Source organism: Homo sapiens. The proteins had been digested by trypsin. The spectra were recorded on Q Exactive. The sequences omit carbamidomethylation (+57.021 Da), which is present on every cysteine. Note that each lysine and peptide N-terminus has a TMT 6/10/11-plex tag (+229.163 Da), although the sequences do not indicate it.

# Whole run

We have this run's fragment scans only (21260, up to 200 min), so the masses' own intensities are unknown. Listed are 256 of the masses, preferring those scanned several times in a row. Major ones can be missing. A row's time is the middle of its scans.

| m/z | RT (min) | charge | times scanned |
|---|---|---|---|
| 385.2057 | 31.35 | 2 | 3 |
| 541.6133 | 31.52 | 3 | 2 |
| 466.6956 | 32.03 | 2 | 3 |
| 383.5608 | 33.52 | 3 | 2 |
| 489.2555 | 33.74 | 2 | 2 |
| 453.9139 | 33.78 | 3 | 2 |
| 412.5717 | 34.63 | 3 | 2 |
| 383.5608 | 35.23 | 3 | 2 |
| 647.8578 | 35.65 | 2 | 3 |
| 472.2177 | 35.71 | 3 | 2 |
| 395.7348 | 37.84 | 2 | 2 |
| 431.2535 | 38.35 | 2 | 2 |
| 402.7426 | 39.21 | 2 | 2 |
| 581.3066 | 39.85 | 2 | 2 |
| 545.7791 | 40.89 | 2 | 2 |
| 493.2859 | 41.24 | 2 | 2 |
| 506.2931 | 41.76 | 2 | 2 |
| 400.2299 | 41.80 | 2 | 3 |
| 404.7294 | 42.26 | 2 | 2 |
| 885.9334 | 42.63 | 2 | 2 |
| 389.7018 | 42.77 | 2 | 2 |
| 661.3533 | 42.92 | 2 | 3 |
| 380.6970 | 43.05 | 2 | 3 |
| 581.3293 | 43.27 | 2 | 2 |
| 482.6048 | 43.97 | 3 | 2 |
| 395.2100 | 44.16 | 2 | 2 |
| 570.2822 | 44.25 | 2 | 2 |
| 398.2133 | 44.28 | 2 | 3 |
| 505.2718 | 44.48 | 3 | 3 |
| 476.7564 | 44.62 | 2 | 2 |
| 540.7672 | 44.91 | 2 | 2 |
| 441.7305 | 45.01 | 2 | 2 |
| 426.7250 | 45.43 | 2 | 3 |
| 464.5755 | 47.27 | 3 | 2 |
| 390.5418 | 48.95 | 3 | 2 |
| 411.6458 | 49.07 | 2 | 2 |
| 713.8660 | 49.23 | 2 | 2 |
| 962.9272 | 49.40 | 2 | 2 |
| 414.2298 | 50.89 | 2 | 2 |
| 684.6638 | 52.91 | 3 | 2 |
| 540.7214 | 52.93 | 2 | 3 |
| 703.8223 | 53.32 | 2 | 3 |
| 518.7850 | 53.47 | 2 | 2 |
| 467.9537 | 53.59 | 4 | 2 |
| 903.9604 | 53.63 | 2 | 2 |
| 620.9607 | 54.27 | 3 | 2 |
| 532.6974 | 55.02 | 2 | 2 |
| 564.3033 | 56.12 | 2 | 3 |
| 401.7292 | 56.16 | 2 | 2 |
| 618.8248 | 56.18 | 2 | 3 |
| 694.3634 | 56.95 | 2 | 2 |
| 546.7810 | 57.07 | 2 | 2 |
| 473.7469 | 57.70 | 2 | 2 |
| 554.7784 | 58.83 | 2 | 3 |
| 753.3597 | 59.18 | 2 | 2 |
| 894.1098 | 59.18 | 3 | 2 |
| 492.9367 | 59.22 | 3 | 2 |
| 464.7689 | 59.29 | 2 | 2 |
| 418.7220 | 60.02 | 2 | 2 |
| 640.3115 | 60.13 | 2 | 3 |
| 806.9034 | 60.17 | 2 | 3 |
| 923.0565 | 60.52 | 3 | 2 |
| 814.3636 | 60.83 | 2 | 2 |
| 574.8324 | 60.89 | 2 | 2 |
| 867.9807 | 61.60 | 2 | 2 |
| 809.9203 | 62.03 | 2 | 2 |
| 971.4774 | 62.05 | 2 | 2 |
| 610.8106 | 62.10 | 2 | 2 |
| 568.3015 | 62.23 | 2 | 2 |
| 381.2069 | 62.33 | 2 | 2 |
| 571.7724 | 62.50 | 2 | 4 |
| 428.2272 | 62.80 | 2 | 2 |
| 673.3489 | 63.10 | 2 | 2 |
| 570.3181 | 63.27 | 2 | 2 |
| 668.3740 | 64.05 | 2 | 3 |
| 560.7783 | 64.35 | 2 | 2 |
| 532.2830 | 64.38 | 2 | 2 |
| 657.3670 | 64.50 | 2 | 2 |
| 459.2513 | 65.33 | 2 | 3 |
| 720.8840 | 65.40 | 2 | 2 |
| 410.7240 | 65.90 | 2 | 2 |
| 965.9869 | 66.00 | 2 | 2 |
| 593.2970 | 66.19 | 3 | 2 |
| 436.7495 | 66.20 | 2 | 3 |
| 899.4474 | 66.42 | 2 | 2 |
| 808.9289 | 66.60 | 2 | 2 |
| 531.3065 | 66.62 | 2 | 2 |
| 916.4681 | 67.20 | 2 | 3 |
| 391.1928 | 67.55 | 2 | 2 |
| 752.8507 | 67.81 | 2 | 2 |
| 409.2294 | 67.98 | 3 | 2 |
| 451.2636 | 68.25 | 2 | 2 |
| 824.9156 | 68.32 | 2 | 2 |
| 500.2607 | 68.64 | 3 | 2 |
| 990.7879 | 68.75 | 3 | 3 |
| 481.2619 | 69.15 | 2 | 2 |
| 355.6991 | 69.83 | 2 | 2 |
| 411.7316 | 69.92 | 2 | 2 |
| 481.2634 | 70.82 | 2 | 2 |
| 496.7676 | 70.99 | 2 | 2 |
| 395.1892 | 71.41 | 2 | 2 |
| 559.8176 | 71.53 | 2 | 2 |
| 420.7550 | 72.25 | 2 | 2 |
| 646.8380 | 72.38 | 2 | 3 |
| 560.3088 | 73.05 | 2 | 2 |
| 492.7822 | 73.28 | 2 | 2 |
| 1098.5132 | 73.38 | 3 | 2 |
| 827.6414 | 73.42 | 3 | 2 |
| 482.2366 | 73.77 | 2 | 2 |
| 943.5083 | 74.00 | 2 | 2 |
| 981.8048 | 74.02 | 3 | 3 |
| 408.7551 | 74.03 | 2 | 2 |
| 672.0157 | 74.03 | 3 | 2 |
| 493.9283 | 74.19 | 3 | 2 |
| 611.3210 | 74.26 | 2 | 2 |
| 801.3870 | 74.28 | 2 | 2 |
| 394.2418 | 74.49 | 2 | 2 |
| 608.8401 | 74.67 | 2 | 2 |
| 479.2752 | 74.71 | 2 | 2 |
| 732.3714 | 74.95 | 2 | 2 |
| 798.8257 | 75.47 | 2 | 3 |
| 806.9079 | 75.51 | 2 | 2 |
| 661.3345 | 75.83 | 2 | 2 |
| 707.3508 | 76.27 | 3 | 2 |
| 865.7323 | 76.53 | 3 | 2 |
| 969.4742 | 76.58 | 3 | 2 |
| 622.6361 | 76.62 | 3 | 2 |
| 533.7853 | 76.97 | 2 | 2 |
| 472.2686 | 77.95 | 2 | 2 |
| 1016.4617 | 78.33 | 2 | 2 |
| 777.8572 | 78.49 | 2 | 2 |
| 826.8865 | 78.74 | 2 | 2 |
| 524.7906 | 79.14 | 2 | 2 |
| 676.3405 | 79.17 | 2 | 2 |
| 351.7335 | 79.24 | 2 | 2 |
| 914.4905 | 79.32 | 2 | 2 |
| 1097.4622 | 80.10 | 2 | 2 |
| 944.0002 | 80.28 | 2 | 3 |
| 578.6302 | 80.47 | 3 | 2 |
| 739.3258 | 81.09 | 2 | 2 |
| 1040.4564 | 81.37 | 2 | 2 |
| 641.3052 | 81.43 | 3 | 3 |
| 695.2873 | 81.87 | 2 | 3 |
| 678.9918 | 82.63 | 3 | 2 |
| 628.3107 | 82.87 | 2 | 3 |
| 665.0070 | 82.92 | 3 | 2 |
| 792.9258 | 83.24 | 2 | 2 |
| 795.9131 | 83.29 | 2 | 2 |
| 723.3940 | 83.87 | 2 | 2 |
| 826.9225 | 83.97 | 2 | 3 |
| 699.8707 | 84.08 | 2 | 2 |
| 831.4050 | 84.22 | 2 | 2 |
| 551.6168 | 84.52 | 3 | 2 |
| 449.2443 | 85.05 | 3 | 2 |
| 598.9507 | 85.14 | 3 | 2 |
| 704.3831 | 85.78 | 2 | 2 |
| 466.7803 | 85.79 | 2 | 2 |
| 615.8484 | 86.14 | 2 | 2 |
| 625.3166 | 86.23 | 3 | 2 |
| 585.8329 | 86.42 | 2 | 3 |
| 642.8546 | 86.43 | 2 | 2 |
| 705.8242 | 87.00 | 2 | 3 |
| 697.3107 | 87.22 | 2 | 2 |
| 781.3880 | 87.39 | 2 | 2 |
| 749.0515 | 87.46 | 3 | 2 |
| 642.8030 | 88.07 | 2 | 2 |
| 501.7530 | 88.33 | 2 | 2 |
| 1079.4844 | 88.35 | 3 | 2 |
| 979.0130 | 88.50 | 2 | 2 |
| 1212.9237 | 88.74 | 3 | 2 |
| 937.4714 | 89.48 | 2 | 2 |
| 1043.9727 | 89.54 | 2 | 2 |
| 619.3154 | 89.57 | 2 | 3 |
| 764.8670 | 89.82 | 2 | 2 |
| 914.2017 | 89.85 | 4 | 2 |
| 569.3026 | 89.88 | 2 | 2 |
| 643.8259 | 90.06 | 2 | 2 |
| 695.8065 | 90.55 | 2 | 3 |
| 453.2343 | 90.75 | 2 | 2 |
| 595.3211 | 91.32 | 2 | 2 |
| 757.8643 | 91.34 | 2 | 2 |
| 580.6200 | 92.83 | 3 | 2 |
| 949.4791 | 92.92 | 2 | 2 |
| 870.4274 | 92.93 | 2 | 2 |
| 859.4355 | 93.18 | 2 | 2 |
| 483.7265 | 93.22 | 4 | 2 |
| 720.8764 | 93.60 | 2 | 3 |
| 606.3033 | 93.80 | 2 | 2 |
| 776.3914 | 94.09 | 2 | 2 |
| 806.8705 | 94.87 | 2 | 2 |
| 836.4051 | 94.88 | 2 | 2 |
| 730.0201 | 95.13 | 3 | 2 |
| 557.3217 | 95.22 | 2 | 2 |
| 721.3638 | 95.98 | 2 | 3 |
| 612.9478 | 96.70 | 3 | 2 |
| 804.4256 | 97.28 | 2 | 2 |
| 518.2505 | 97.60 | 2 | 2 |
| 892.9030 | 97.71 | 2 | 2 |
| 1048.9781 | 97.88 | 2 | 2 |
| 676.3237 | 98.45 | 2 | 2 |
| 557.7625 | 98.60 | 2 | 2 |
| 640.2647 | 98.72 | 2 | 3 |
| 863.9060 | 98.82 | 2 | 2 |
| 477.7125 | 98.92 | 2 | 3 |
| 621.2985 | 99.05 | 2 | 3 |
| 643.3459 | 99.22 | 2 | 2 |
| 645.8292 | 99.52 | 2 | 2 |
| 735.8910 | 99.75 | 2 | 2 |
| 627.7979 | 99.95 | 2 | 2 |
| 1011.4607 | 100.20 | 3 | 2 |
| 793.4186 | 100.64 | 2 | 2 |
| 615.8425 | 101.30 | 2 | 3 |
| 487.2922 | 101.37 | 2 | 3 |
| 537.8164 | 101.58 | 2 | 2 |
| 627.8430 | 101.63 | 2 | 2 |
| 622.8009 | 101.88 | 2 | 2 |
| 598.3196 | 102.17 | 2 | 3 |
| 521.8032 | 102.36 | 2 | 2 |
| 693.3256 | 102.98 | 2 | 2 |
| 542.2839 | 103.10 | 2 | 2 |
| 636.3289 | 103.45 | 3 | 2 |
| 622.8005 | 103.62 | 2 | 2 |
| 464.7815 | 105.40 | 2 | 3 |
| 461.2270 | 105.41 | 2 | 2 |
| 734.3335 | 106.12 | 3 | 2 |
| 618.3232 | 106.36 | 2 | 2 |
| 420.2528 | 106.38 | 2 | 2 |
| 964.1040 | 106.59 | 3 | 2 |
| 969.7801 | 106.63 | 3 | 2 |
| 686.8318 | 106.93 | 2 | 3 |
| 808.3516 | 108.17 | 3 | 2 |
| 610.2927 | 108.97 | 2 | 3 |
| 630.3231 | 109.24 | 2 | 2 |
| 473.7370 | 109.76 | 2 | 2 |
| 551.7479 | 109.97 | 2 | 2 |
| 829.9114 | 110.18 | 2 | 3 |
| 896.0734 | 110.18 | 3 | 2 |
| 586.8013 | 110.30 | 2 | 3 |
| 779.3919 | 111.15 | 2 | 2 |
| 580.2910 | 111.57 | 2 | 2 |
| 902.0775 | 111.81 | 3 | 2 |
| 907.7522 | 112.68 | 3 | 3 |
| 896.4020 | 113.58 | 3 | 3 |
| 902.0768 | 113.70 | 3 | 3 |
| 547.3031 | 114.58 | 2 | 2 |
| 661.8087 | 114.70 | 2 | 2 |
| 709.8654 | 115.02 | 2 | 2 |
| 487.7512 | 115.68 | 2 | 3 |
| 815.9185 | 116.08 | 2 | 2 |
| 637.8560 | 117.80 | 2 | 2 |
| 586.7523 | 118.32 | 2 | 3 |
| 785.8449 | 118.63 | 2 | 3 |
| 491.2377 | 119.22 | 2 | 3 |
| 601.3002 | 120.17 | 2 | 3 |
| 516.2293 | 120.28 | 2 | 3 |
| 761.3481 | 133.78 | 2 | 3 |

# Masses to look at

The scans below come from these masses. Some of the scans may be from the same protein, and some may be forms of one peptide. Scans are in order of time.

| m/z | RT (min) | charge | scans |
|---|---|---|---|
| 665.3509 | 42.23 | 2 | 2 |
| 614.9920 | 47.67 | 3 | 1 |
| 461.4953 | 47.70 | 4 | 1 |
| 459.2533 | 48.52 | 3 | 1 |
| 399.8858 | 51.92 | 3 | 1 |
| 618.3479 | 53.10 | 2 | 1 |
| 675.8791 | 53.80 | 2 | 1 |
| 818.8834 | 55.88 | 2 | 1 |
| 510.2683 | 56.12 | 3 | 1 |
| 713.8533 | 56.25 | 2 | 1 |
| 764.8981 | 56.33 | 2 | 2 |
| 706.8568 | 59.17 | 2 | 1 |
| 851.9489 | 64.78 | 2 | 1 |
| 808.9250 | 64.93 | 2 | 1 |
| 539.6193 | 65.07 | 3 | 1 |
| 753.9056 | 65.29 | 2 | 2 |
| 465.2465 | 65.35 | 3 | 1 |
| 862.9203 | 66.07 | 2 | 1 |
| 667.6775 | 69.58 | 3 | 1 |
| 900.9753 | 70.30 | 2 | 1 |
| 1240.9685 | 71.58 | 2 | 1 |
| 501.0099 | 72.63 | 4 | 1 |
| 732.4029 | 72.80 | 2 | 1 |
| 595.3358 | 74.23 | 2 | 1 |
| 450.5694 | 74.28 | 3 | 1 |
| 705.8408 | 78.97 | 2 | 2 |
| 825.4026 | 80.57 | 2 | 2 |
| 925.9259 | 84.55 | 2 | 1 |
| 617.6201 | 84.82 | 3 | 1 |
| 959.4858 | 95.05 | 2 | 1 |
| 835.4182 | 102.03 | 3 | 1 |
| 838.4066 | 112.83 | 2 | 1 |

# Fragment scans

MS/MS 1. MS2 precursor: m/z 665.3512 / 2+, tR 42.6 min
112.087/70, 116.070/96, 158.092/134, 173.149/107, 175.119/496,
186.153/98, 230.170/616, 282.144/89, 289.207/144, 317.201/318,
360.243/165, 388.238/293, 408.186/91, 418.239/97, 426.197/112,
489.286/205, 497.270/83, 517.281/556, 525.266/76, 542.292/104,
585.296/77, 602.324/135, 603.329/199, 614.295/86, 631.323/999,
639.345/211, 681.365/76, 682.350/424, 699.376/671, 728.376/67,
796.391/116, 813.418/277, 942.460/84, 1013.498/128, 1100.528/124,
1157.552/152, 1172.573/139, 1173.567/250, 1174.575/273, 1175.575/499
Ion assignments: Imm-R-NH3 (112.087); y1-NH3 (158.092); y1 (175.119); intact tag (230.170); int PPS (282.144); a1 (289.207); b1 (317.201); a2 (360.243); b2 (388.238); y4 (418.239); int PPSGS (426.197); a3 (489.286); b3 (517.281); int PPSGSV (525.266); y6-NH3 (585.296); y6 (602.324); a4 (603.329); b4-NH3 (614.295); b4 (631.323); y7-H2O (681.365); y7-NH3 (682.350); y7 (699.376); b5 (728.376); y8-NH3 (796.391); y8 (813.418); y9 (942.460); y10 (1013.498)
Match: SAENPPSGSVR (prob. 99%)

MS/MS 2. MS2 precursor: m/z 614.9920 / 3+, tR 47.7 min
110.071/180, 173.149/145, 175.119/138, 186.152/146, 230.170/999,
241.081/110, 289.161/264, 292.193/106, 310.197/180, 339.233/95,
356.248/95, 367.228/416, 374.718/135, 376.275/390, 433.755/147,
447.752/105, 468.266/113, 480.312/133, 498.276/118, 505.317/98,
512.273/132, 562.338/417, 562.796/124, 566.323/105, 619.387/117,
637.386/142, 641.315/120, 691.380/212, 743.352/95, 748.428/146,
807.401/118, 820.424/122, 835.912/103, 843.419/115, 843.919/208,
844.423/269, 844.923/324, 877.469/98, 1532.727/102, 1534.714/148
Ion assignments: Imm-H (110.071); intact tag (230.170); b3-NH3++ (310.197); a1 (339.233); b1 (367.228); b4-NH3++ (374.718); y1 (376.275); b5++ (447.752); b2 (480.312); y2 (505.317); b6++ (512.273); y3 (562.338); b3-NH3 (619.387); b8++ (641.315); y4 (691.380); b4-NH3 (748.428); y5 (820.424); b5-NH3 (877.469)
Match: HLREEEEEGEK (prob. 99%)

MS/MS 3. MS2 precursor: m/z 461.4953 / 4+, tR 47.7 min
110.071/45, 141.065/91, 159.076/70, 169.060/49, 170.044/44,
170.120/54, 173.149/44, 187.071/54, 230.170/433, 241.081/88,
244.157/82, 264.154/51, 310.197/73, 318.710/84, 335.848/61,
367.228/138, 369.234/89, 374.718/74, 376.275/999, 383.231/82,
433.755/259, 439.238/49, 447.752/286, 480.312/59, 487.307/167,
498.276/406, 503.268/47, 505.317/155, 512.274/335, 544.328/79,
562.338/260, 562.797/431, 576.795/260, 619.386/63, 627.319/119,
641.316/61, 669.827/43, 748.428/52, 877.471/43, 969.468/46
Same neutral mass as scan 2, in a different charge state and at about the same time. Shared peaks include that scan's b1, b2, b5++, b6++, b8++, y1, y2 and y3.
Ion assignments: Imm-H (110.071); int EG-CO (159.076); int EG-H2O (169.060); int EG (187.071); intact tag (230.170); y2-H2O++ (244.157); b3-NH3++ (310.197); b3++ (318.710); b1 (367.228); b4-NH3++ (374.718); y1 (376.275); b4++ (383.231); b5-NH3++ (439.238); b5++ (447.752); b2 (480.312); y2-H2O (487.307); b6-H2O++ (503.268); y2 (505.317); b6++ (512.274); y3-H2O (544.328); y3 (562.338); b7++ (576.795); b3-NH3 (619.386); b8++ (641.316); b9++ (669.827); b4-NH3 (748.428); b5-NH3 (877.471)
Match: HLREEEEEGEK (prob. 99%)

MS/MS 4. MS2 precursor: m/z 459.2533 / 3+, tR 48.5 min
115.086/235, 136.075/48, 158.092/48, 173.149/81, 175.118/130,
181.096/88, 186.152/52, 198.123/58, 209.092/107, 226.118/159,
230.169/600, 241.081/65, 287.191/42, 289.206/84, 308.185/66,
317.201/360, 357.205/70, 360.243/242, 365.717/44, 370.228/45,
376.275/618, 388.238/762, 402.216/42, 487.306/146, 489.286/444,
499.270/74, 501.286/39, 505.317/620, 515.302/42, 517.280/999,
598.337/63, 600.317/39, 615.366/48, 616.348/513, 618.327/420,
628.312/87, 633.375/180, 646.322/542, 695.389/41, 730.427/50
Ion assignments: int PQ-CO (198.123); int PQ (226.118); intact tag (230.169); a1 (289.206); y3-H2O++ (308.185); b1 (317.201); y4-NH3++ (357.205); a2 (360.243); y4++ (365.717); b2-H2O (370.228); y1 (376.275); b2 (388.238); y2-H2O (487.306); a3 (489.286); b3-H2O (499.270); y2 (505.317); b3 (517.280); y3-H2O (615.366); y3-NH3 (616.348); a4 (618.327); b4-H2O (628.312); y3 (633.375); b4 (646.322); y4 (730.427)
Match: SAEEPQEK (prob. 99%)

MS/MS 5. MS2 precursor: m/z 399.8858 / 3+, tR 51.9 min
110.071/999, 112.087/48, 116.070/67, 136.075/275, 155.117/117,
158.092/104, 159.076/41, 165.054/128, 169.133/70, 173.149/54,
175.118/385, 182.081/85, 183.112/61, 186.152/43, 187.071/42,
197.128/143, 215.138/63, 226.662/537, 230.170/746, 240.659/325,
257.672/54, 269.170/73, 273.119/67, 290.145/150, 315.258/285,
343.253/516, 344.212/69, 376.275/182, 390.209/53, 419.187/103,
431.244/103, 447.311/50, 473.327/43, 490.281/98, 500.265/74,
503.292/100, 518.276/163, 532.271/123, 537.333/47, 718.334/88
Ion assignments: Imm-H (110.071); Imm-R-NH3 (112.087); y1-NH3 (158.092); int GE-CO (159.076); y1 (175.118); int GE (187.071); intact tag (230.170); b2++ (240.659); b3++ (269.170); y2-NH3 (273.119); y2 (290.145); a1 (315.258); b1 (343.253); y3 (419.187); y4 (532.271); b3 (537.333); y6 (718.334)
Match: LHGELQ[Deamidated]DR (prob. 99%)

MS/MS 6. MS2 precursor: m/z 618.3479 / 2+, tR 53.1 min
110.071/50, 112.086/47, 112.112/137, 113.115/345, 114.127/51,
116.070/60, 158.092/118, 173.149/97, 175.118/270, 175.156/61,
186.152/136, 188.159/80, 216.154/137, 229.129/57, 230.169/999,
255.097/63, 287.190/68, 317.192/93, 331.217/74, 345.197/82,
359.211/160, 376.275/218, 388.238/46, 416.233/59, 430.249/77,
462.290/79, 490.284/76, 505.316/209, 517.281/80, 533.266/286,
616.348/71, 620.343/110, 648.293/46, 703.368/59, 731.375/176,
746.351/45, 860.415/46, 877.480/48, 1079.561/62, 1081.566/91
Ion assignments: intact tag (230.169); a1 (331.217); b1 (359.211); y1 (376.275); b2 (430.249); y2 (505.316); b3 (517.281); b4 (616.348); y3 (620.343); b5 (731.375); b6 (860.415); y6 (877.480)
Match: EASVDEK (prob. 99%)

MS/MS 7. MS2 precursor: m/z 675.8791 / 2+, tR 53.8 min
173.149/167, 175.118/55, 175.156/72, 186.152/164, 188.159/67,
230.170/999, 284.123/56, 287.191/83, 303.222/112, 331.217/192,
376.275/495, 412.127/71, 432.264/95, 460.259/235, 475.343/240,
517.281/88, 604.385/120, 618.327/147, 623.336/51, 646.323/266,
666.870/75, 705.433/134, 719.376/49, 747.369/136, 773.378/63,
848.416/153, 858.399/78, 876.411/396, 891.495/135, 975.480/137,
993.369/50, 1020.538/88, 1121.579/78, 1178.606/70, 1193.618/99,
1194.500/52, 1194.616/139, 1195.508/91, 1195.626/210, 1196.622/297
Ion assignments: intact tag (230.170); a1 (303.222); b1 (331.217); y1 (376.275); a2 (432.264); b2 (460.259); y2 (475.343); b3 (517.281); y3 (604.385); a4 (618.327); b4 (646.323); parent-H2O++ (666.870); y4 (705.433); a5 (719.376); b5 (747.369); a6 (848.416); b6-H2O (858.399); b6 (876.411); y6 (891.495); b7 (975.480); y7 (1020.538)
Match: TEGETEVK (prob. 99%)

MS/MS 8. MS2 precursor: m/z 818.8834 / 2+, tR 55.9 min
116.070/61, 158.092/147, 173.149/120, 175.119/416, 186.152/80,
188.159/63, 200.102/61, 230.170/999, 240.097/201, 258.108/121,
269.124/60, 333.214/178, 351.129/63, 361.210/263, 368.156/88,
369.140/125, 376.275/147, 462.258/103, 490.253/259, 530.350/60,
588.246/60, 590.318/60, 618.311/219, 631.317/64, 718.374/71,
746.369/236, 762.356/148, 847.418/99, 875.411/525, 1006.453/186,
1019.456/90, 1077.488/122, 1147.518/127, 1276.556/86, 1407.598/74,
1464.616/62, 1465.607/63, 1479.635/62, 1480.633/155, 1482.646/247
Ion assignments: y1-NH3 (158.092); y1 (175.119); int AQ (200.102); intact tag (230.170); int EQ-H2O (240.097); int EQ (258.108); a1 (333.214); b1 (361.210); a2 (462.258); b2 (490.253); a3 (590.318); b3 (618.311); y5 (631.317); a4 (718.374); b4 (746.369); y6 (762.356); a5 (847.418); b5 (875.411); b6 (1006.453); y8 (1019.456); b7 (1077.488); y9 (1147.518); y10 (1276.556)
Match: MEQQEMAQQER (prob. 99%)

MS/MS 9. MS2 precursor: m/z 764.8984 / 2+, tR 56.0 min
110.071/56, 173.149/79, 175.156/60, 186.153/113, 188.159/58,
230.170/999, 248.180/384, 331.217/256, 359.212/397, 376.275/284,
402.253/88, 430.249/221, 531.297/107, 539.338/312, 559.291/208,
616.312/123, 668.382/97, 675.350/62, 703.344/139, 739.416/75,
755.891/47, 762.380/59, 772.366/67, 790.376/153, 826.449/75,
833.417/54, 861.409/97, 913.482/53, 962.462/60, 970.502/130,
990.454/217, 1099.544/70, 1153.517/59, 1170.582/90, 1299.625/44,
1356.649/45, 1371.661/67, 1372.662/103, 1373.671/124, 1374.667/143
Ion assignments: intact tag (230.170); a1 (331.217); b1 (359.212); y1 (376.275); a2 (402.253); b2 (430.249); a3 (531.297); y2 (539.338); b3 (559.291); b4 (616.312); y3 (668.382); a5 (675.350); b5 (703.344); y4 (739.416); parent-H2O++ (755.891); a6 (762.380); b6-H2O (772.366); b6 (790.376); y5 (826.449); a7 (833.417); b7 (861.409); y6 (913.482); a8 (962.462); y7 (970.502); b8 (990.454); y8 (1099.544); b9 (1153.517); y9 (1170.582)
Match: EAEGSSAEYK (prob. 99%)

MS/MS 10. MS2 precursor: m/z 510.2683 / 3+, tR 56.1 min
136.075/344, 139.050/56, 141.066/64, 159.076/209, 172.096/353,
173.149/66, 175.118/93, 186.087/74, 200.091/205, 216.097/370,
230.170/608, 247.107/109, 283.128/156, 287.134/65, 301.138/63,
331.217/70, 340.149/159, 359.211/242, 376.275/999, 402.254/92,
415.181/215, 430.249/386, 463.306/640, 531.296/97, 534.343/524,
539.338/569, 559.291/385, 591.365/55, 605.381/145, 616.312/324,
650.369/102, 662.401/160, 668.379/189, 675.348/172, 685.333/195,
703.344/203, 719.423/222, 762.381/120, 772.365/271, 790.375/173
Same neutral mass as scan 9, in a different charge state and at about the same time. Recurring here: that scan's b2, b3, b4, b5, b6, y1, y2 and y3.
Ion assignments: Imm-Y (136.075); int SA-H2O (141.066); int SA (159.076); intact tag (230.170); a1 (331.217); b1 (359.211); y1 (376.275); a2 (402.254); b2 (430.249); a3 (531.296); y2 (539.338); b3 (559.291); b4 (616.312); y3-H2O (650.369); y3 (668.379); a5 (675.348); b5-H2O (685.333); b5 (703.344); a6 (762.381); b6-H2O (772.365); b6 (790.375)
Match: EAEGSSAEYK (prob. 99%)

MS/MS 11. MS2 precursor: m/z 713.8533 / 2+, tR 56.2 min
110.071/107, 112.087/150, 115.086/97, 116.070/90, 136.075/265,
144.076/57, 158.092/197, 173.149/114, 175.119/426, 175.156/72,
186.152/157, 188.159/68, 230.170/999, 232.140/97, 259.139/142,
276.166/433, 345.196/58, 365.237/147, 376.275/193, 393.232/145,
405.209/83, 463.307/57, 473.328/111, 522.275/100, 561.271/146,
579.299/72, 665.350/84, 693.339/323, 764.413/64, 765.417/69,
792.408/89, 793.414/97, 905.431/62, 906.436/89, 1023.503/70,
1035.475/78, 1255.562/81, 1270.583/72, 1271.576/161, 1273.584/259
Ion assignments: Imm-R-NH3 (112.087); Imm-Y (136.075); y1-NH3 (158.092); y1 (175.119); intact tag (230.170); y2-NH3 (259.139); y2 (276.166); a1 (365.237); b1 (393.232); y3 (405.209); b2 (522.275); b3 (579.299); b4 (693.339); a5 (764.413); b5 (792.408); y8 (905.431)
Match: YEGNVTEETR (prob. 99%)

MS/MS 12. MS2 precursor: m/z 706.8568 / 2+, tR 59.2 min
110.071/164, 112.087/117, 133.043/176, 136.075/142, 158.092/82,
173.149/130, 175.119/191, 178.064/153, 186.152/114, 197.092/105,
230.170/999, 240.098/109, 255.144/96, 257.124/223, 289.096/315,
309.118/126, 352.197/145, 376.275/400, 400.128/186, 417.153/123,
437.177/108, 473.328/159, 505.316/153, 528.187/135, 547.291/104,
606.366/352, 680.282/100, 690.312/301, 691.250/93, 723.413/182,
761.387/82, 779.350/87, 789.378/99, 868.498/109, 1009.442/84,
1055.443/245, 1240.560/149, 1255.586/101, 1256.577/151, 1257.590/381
Ion assignments: Imm-R-NH3 (112.087); y1-NH3 (158.092); y1 (175.119); intact tag (230.170); y2-NH3 (255.144); y3-NH3 (352.197); a3 (547.291); b4 (690.312); y7 (723.413); a5 (761.387); b5 (789.378)
Match: TDEDVPSAPPR (prob. 50%)

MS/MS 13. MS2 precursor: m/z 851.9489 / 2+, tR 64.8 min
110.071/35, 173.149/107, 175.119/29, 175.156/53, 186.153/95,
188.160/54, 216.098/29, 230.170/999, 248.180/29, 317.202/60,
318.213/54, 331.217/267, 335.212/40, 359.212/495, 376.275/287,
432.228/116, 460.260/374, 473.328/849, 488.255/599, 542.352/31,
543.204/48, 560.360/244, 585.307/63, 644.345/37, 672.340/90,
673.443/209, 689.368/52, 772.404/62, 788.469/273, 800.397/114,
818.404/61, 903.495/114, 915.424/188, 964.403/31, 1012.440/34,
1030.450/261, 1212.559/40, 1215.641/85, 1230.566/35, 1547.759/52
Ion assignments: int SQ (216.098); intact tag (230.170); a1 (331.217); b1 (359.212); y1 (376.275); a2 (460.260); y2 (473.328); b2 (488.255); y3-H2O (542.352); int PSQN[Deamidated]D (543.204); y3 (560.360); b3 (585.307); a4 (644.345); b4 (672.340); y4 (673.443); a5 (772.404); y5 (788.469); b5 (800.397); y6 (903.495); b6 (915.424); b7-H2O (1012.440); b7 (1030.450); b9-H2O (1212.559); y9 (1215.641); b9 (1230.566)
Match: EEPSQN[Deamidated]DISPK (prob. 99%)

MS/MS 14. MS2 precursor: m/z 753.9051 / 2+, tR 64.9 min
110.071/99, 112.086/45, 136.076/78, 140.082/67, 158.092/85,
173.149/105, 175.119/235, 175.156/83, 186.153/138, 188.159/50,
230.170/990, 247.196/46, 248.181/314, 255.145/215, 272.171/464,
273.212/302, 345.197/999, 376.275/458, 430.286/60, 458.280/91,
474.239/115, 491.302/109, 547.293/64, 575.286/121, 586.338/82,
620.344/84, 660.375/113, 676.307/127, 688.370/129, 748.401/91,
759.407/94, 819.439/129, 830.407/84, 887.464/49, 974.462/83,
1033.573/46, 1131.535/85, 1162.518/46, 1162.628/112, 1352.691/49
Ion assignments: intact tag (230.170); b1 (345.197); y1 (376.275); b2 (474.239); y2 (491.302); a3 (547.293); b3 (575.286); y3 (620.344); a4 (660.375); b4 (688.370); y4 (748.401); b5 (759.407); y5 (819.439); b6 (887.464); y7 (1033.573); b8 (1131.535)
Match: N[Deamidated]ETIAQEDK (prob. 99%)

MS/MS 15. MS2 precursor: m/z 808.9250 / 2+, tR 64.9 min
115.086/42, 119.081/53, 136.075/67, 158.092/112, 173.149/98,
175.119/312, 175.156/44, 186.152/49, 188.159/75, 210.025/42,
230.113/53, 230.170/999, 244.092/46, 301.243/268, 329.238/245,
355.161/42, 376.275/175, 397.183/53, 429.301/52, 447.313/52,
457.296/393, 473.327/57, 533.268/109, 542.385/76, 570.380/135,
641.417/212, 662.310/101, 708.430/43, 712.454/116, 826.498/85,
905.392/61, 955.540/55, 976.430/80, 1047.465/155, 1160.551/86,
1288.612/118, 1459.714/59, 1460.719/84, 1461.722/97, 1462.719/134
Ion assignments: y1-NH3 (158.092); y1 (175.119); int TQ (230.113); intact tag (230.170); int NE (244.092); a1 (301.243); b1 (329.238); a2 (429.301); b2 (457.296); y4 (533.268); a3 (542.385); b3 (570.380); b4 (641.417); y5 (662.310); b5 (712.454); b6 (826.498); y7 (905.392); b7 (955.540); y8 (976.430); y9 (1047.465); y10 (1160.551); y11 (1288.612)
Match: VQIAANEETQER (prob. 99%)

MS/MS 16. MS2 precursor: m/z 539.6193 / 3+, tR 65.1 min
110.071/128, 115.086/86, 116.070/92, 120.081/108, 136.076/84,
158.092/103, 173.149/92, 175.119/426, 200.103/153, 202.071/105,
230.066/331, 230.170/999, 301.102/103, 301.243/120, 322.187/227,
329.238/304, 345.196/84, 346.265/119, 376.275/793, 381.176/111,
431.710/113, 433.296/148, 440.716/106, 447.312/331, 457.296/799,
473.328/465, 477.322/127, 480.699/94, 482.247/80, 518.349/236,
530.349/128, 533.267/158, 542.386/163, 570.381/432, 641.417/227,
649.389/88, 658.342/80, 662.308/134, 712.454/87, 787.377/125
The same neutral mass as scan 15, in a different charge state and at about the same time. Recurring here: that scan's b1, b2, b3, b4, b5, y1, y4 and y5.
Ion assignments: y1-NH3 (158.092); y1 (175.119); intact tag (230.170); a1 (301.243); b1 (329.238); b2 (457.296); y4 (533.267); a3 (542.386); b3 (570.381); b4 (641.417); y5 (662.308); b5 (712.454)
Match: VQIAANEETQER (prob. 99%)

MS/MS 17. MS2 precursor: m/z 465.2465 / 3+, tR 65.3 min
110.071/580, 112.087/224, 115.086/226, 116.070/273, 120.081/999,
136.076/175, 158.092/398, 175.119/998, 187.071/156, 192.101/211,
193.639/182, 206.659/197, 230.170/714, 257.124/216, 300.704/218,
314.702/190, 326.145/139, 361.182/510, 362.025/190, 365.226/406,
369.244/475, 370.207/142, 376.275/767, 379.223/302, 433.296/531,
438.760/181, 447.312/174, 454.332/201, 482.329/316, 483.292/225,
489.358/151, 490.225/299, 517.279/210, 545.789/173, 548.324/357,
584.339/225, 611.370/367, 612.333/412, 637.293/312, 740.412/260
Ion assignments: Imm-R-NH3 (112.087); Imm-F (120.081); y1-NH3 (158.092); y1 (175.119); int EG (187.071); b1++ (193.639); intact tag (230.170); b3++ (314.702); y3 (361.182); b4++ (379.223); b2-NH3 (482.329); y4 (490.225); b6++ (517.279); b7++ (545.789); b3-NH3 (611.370); y5 (637.293); b4-NH3 (740.412)
Match: RLEEFEGER (prob. 99%)

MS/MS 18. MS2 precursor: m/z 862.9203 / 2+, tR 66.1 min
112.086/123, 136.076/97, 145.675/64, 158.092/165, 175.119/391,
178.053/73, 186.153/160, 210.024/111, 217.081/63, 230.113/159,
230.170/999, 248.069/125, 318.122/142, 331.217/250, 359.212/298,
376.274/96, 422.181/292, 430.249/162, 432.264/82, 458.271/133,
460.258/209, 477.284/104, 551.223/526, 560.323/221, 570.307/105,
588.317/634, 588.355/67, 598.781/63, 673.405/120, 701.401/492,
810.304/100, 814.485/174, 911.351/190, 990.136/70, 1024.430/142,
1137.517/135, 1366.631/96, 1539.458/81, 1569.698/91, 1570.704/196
Ion assignments: Imm-R-NH3 (112.086); y1-NH3 (158.092); y1 (175.119); int ES (217.081); int TQ (230.113); intact tag (230.170); int SC (248.069); y2-NH3 (318.122); a1 (331.217); b1 (359.212); y3 (422.181); a2 (432.264); b2 (460.258); y4 (551.223); a3 (560.323); b3-H2O (570.307); b3 (588.317); a4 (673.405); b4 (701.401); y7 (810.304); b5 (814.485); y8 (911.351); y9 (1024.430); y10 (1137.517); y12 (1366.631)
Match: ETQIITGSDESCR (prob. 99%)

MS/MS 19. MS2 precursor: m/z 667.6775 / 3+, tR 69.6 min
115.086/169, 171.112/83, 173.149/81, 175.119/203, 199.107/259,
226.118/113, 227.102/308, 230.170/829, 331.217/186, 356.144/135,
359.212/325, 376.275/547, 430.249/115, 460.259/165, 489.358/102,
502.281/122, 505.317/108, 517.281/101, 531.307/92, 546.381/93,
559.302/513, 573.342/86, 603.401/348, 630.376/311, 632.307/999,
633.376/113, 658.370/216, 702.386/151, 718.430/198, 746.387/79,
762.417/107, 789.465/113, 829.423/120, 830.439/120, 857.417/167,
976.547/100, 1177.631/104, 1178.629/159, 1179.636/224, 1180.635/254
Ion assignments: intact tag (230.170); a1 (331.217); int PEE (356.144); b1 (359.212); y1 (376.275); b2 (430.249); y2 (489.358); b3 (517.281); y3 (546.381); y4 (603.401); b4 (632.307); y5 (718.430); y6 (789.465); a6 (829.423); b6 (857.417)
Match: EASDPQPEEADGGLK (prob. 99%)
Probable co-eluting peptide: ETIEQEK/2 at m/z 667.88, with b2 (460.259); y2 (505.317); b3 (573.342); y3 (633.376); b4 (702.386); y4 (762.417); b5 (830.439); y6 (976.547)

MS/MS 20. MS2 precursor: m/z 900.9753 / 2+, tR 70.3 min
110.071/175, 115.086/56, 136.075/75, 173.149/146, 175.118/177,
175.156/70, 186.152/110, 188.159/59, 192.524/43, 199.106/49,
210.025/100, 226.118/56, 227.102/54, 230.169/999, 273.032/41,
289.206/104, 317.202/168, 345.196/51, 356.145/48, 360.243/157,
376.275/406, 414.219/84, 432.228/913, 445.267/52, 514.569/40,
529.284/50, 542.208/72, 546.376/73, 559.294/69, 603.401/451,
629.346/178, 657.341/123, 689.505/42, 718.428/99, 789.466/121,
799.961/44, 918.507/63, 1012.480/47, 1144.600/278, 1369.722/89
Relative to scan 19, the neutral mass is about 200.07 Da lighter. Shared peaks include that scan's y1, y3, y4, y5 and y6. Moved by the same mass: scan 19's b3 to 317.202 (b1 here), b4 to 432.228 (b2 here), b6 to 657.341 (b4 here).
Ion assignments: int PE-CO (199.106); int PQ (226.118); int PE (227.102); intact tag (230.169); a1 (289.206); b1 (317.202); int PEE (356.145); y1 (376.275); b2-H2O (414.219); b2 (432.228); b3 (529.284); int PEEAD (542.208); y3 (546.376); y4 (603.401); a4 (629.346); b4 (657.341); y5 (718.428); y6 (789.466); y7 (918.507); b7 (1012.480); y9 (1144.600); y11 (1369.722)
Match: SDPQPEEADGGLK (prob. 99%)

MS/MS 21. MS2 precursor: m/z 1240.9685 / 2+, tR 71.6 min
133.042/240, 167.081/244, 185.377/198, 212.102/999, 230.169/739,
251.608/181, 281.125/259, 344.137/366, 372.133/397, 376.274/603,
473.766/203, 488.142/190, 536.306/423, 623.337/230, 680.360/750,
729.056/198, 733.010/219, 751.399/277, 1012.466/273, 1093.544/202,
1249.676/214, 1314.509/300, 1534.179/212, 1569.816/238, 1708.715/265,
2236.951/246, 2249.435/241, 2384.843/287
Ion assignments: no assignments
Match: no reliable match

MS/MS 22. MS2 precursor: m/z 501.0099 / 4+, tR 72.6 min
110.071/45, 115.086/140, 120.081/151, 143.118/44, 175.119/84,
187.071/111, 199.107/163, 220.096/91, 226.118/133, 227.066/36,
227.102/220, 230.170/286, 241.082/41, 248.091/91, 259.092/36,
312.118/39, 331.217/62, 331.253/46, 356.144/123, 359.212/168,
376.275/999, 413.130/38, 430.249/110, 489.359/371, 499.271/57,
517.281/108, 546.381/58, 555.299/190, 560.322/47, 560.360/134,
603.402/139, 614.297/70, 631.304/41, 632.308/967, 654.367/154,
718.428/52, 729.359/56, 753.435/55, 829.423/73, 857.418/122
Same neutral mass as scan 19, at another charge, but 3 min later. The peaks in common include that scan's b3, b4, b6, y1, y2, y3, y4 and y5.
Ion assignments: int AD (187.071); int PE-CO (199.107); int PQ (226.118); int PE (227.102); intact tag (230.170); int EE-H2O (241.082); int EE (259.092); a1 (331.217); int PEE (356.144); b1 (359.212); y1 (376.275); b2 (430.249); y2 (489.359); b3-H2O (499.271); b3 (517.281); y3 (546.381); y4 (603.402); b4-H2O (614.297); b4 (632.308); y5 (718.428); b5 (729.359); a6 (829.423); b6 (857.418)
Match: EASDPQPEEADGGLK (prob. 99%)

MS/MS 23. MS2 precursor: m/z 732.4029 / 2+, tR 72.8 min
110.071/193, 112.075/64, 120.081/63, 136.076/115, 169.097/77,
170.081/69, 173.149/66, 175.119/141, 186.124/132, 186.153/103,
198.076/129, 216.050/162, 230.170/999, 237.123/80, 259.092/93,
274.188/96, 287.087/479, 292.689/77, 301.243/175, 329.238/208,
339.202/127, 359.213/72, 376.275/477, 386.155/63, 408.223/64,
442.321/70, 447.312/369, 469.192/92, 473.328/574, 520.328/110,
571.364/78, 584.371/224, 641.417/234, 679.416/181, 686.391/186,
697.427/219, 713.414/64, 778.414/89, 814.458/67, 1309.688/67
Ion assignments: intact tag (230.170); a1 (301.243); b1 (329.238); y1 (376.275); b2 (442.321); y3 (520.328); b3 (571.364); b4 (686.391); y5 (778.414)
Match: VLEDEEGSK (prob. 99%)

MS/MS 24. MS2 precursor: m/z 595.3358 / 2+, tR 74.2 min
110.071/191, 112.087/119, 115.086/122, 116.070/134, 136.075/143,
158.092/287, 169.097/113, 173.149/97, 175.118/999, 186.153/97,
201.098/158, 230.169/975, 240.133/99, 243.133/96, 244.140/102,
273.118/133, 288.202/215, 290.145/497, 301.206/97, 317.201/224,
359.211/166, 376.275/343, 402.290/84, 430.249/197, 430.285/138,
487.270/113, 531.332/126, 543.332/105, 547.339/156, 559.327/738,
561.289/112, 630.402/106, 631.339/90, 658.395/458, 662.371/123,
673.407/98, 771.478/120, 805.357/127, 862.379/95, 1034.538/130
Ion assignments: Imm-R-NH3 (112.087); y1-NH3 (158.092); y1 (175.118); intact tag (230.169); int IE (243.133); y2-NH3 (273.118); y2 (290.145); b1 (317.201); a2 (402.290); b2 (430.285); a3 (531.332); b3 (559.327); a4 (630.402); y5 (631.339); b4 (658.395); b5 (771.478)
Match: SIEVIEN[Deamidated]R (prob. 99%)

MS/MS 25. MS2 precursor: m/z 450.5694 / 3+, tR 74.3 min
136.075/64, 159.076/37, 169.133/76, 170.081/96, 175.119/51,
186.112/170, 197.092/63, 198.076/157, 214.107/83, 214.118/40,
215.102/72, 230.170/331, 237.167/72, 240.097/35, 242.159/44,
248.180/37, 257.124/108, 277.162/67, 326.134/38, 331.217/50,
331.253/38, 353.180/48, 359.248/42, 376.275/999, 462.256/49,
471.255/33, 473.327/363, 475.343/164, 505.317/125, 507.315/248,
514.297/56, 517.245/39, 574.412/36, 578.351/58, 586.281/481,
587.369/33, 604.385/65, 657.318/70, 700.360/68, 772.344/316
Ion assignments: y1 (175.119); intact tag (230.170); b1 (331.217); b2 (462.256); y6-NH3 (772.344)
Match: TMVEEDLQR (prob. 85%)

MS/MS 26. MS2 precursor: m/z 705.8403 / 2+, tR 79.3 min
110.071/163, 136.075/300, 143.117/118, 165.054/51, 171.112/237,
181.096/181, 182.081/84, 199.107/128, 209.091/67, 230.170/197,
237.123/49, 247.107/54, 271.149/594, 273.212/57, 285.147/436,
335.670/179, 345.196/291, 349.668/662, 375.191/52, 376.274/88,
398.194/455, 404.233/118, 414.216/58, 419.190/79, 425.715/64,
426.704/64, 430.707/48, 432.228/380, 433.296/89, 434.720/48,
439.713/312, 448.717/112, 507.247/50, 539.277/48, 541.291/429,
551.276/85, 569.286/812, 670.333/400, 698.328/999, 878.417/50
Ion assignments: Imm-H (110.071); Imm-Y (136.075); int GI-CO (143.117); int GI (171.112); int PT-H2O (181.096); y1 (182.081); int PT (199.107); intact tag (230.170); b1 (345.196); b5++ (398.194); a2 (404.233); b2-H2O (414.216); int PTYG (419.190); b2 (432.228); b6-H2O++ (439.713); b6++ (448.717); a3 (541.291); b3-H2O (551.276); b3 (569.286); a4 (670.333); b4 (698.328); b6-H2O (878.417)
Match: DSHEPTYGIY (prob. 99%)

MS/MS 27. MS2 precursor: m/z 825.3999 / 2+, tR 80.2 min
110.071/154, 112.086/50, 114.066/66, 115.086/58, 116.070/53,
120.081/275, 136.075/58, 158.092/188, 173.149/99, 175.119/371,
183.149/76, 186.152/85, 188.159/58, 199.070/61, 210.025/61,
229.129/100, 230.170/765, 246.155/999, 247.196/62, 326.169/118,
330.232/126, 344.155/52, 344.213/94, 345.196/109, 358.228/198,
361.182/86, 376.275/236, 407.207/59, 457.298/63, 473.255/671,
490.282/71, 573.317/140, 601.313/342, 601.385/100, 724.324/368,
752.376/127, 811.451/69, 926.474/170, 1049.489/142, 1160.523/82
Ion assignments: Imm-R-NH3 (112.086); Imm-F (120.081); y1-NH3 (158.092); y1 (175.119); y2-NH3 (229.129); intact tag (230.170); y2 (246.155); int PID (326.169); a1 (330.232); y3-NH3 (344.155); b1 (358.228); y3 (361.182); b2 (473.255); a3 (573.317); b3 (601.313); y6 (724.324); b5 (811.451); b6 (926.474); y9 (1049.489); y10-NH3 (1160.523)
Match: QDQPIDFSEDAR (prob. 99%)

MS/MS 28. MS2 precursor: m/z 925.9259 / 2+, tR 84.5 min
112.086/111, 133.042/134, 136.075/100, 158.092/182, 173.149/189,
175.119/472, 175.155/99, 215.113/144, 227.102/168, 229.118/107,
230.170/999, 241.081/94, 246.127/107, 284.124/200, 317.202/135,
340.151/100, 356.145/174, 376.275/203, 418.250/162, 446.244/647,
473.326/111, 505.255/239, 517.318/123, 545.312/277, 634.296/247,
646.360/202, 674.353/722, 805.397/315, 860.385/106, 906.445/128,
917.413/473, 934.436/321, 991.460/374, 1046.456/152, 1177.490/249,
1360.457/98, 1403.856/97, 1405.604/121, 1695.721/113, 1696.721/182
Ion assignments: Imm-R-NH3 (112.086); Imm-C(cam) (133.042); y1-NH3 (158.092); y1 (175.119); y2-NH3 (215.113); int PE (227.102); int EV (229.118); intact tag (230.170); int EGP (284.124); b1 (317.202); int PEE (356.145); a2 (418.250); b2 (446.244); y4 (505.255); a3 (517.318); b3 (545.312); y5 (634.296); a4 (646.360); b4 (674.353); b5 (805.397); y7 (860.385); a6 (906.445); y8 (917.413); b6 (934.436); b7 (991.460); y9 (1046.456); y10 (1177.490); y12 (1405.604)
Match: SEVEMEGPEECLGR (prob. 99%)

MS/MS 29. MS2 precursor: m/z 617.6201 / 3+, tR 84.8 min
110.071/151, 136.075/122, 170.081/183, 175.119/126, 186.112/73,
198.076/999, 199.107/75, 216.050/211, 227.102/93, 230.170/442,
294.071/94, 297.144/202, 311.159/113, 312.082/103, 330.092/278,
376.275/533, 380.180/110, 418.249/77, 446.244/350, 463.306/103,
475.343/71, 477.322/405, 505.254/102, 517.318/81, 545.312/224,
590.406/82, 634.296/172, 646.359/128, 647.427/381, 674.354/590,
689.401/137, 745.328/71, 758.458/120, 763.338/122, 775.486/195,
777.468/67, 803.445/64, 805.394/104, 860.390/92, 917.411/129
The same neutral mass as scan 28, in a different charge state and at about the same time. Recurring here: scan 28's b3, b4, b5, y1, y4, y5, y7 and y8.
Ion assignments: y1 (175.119); intact tag (230.170); a2 (418.249); b2 (446.244); y4 (505.254); a3 (517.318); b3 (545.312); y5 (634.296); a4 (646.359); b4 (674.354); y6-H2O (745.328); y6 (763.338); b5 (805.394); y7 (860.390); y8 (917.411)
Match: SEVEMEGPEECLGR (prob. 99%)

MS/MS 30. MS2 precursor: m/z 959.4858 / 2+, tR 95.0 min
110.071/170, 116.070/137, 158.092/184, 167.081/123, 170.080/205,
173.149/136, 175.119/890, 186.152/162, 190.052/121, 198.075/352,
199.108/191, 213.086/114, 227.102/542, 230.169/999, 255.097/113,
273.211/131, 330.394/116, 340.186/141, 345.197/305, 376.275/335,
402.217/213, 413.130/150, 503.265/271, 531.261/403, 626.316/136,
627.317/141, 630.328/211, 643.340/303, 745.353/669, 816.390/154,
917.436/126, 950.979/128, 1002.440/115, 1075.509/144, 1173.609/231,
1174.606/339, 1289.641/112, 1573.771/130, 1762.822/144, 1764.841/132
Ion assignments: y1-NH3 (158.092); y1 (175.119); int PE-CO (199.108); int PE (227.102); intact tag (230.169); int IPE (340.186); b1 (345.197); b2 (402.217); a3 (503.265); b3 (531.261); y5-NH3 (626.316); b4 (630.328); y5 (643.340); b5 (745.353); b6 (816.390); b7 (917.436); b9 (1075.509); y11 (1173.609); y15 (1573.771)
Match: DGEVDATASSIPELER (prob. 99%)

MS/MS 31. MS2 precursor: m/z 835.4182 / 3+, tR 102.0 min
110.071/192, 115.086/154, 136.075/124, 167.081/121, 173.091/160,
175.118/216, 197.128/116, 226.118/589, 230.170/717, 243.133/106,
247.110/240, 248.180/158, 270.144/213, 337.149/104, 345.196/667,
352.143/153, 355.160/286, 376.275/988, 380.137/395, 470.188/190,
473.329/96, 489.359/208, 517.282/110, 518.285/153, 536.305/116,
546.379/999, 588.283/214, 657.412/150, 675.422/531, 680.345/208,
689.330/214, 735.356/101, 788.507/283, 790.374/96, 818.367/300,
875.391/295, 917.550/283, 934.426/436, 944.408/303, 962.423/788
Ion assignments: int PQ (226.118); intact tag (230.170); int EL (243.133); int PQE-H2O (337.149); b1 (345.196); int PQE (355.160); y1 (376.275); int PQED (470.188); y2 (489.359); y3 (546.379); b3 (588.283); y4-H2O (657.412); y4 (675.422); b4 (689.330); y5 (788.507); a5 (790.374); b5 (818.367); b6 (875.391); y6 (917.550); a7 (934.426); b7-H2O (944.408); b7 (962.423)
Match: N[Deamidated]ENTEGSPQEDGVELEGLK (prob. 95%)

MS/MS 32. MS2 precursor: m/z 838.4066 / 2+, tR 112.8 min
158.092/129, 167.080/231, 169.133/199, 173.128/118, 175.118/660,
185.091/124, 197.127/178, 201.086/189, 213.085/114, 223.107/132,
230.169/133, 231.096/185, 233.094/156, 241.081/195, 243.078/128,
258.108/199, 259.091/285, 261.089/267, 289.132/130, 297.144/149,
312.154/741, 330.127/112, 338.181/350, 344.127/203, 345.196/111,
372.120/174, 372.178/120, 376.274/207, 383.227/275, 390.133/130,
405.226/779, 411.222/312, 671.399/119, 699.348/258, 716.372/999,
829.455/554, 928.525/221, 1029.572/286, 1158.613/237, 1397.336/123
Ion assignments: no assignments
Match: none found

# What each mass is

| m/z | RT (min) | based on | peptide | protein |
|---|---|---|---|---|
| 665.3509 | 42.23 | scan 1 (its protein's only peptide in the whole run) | SAENPPSGSVR | MORF4L2 (rests on one peptide) |
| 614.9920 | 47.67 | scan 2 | HLREEEEEGEK | CCDC12 |
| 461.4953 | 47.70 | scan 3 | HLREEEEEGEK | CCDC12 |
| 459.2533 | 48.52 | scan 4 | SAEEPQEK | NASP |
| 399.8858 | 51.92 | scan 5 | LHGELQ[Deamidated]DR | DDX21 |
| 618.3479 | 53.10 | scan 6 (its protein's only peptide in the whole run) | EASVDEK | TRMT44 (rests on one peptide) |
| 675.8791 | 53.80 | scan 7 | TEGETEVK | STRBP |
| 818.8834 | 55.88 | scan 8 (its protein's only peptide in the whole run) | MEQQEMAQQER | RRP36 (rests on one peptide) |
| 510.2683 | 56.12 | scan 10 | EAEGSSAEYK | NASP |
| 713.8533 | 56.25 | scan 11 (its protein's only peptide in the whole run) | YEGNVTEETR | DHX37 (rests on one peptide) |
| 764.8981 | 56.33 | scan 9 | EAEGSSAEYK | NASP |
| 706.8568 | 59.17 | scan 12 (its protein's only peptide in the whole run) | TDEDVPSAPPR (only a guess) | PTPRS, if the peptide is right (rests on one peptide) |
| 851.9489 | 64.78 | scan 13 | EEPSQN[Deamidated]DISPK | DDX21 |
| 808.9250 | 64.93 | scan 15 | VQIAANEETQER | NASP |
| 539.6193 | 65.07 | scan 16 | VQIAANEETQER | NASP |
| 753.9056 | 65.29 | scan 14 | N[Deamidated]ETIAQEDK | NUP133 |
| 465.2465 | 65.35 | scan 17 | RLEEFEGER | GOLGA3 |
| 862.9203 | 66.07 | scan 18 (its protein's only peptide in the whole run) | ETQIITGSDESCR | CLSPN (rests on one peptide) |
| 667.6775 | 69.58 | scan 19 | EASDPQPEEADGGLK | CAPZA1 |
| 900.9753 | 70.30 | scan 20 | SDPQPEEADGGLK | CAPZA1 |
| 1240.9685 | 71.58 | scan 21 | no label | - |
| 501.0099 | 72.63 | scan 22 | EASDPQPEEADGGLK | CAPZA1 |
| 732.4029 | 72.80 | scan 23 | VLEDEEGSK | EXOSC7 |
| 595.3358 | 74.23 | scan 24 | SIEVIEN[Deamidated]R | NASP |
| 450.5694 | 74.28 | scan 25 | TMVEEDLQR | GOLGA3 |
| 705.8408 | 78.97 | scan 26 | DSHEPTYGIY | MRPL38 |
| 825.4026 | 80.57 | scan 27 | QDQPIDFSEDAR | MRPL38 |
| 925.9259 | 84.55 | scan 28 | SEVEMEGPEECLGR | BAZ2A |
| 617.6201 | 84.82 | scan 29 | SEVEMEGPEECLGR | BAZ2A |
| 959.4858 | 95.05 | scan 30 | DGEVDATASSIPELER | BAZ2A |
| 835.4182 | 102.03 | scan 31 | N[Deamidated]ENTEGSPQEDGVELEGLK | TOP2A |
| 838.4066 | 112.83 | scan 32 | no label | - |

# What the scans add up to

- Scans 4, 9, 10, 15, 16 and 24: 4 peptides of Nuclear autoantigenic sperm protein (NASP, P49321). These scans cover residues 191-198, 456-467, 610-617 and 627-636 of its 788 residues.
- Scans 5 and 13: 2 peptides of Nucleolar RNA helicase 2 (DDX21, Q9NR30). These scans cover residues 81-91 and 248-255 of its 783 residues.
- Scans 17 and 25: 2 peptides of Golgin subfamily A member 3 (GOLGA3, Q08378). These scans cover residues 664-681 of its 1498 residues.
- Scans 19, 20 and 22: 2 peptides of F-actin-capping protein subunit alpha-1 (CAPZA1, P52907). These scans cover residues 104-118 of its 286 residues.
- Scans 26 and 27: 2 peptides of Large ribosomal subunit protein mL38 (MRPL38, Q96DV4). These scans cover residues 275-286 and 371-380 of its 380 residues.
- Scans 28, 29 and 30: 2 peptides of Bromodomain adjacent to zinc finger domain protein 2A (BAZ2A, Q9UIF9). These scans cover residues 1027-1040 and 1073-1088 of its 1905 residues.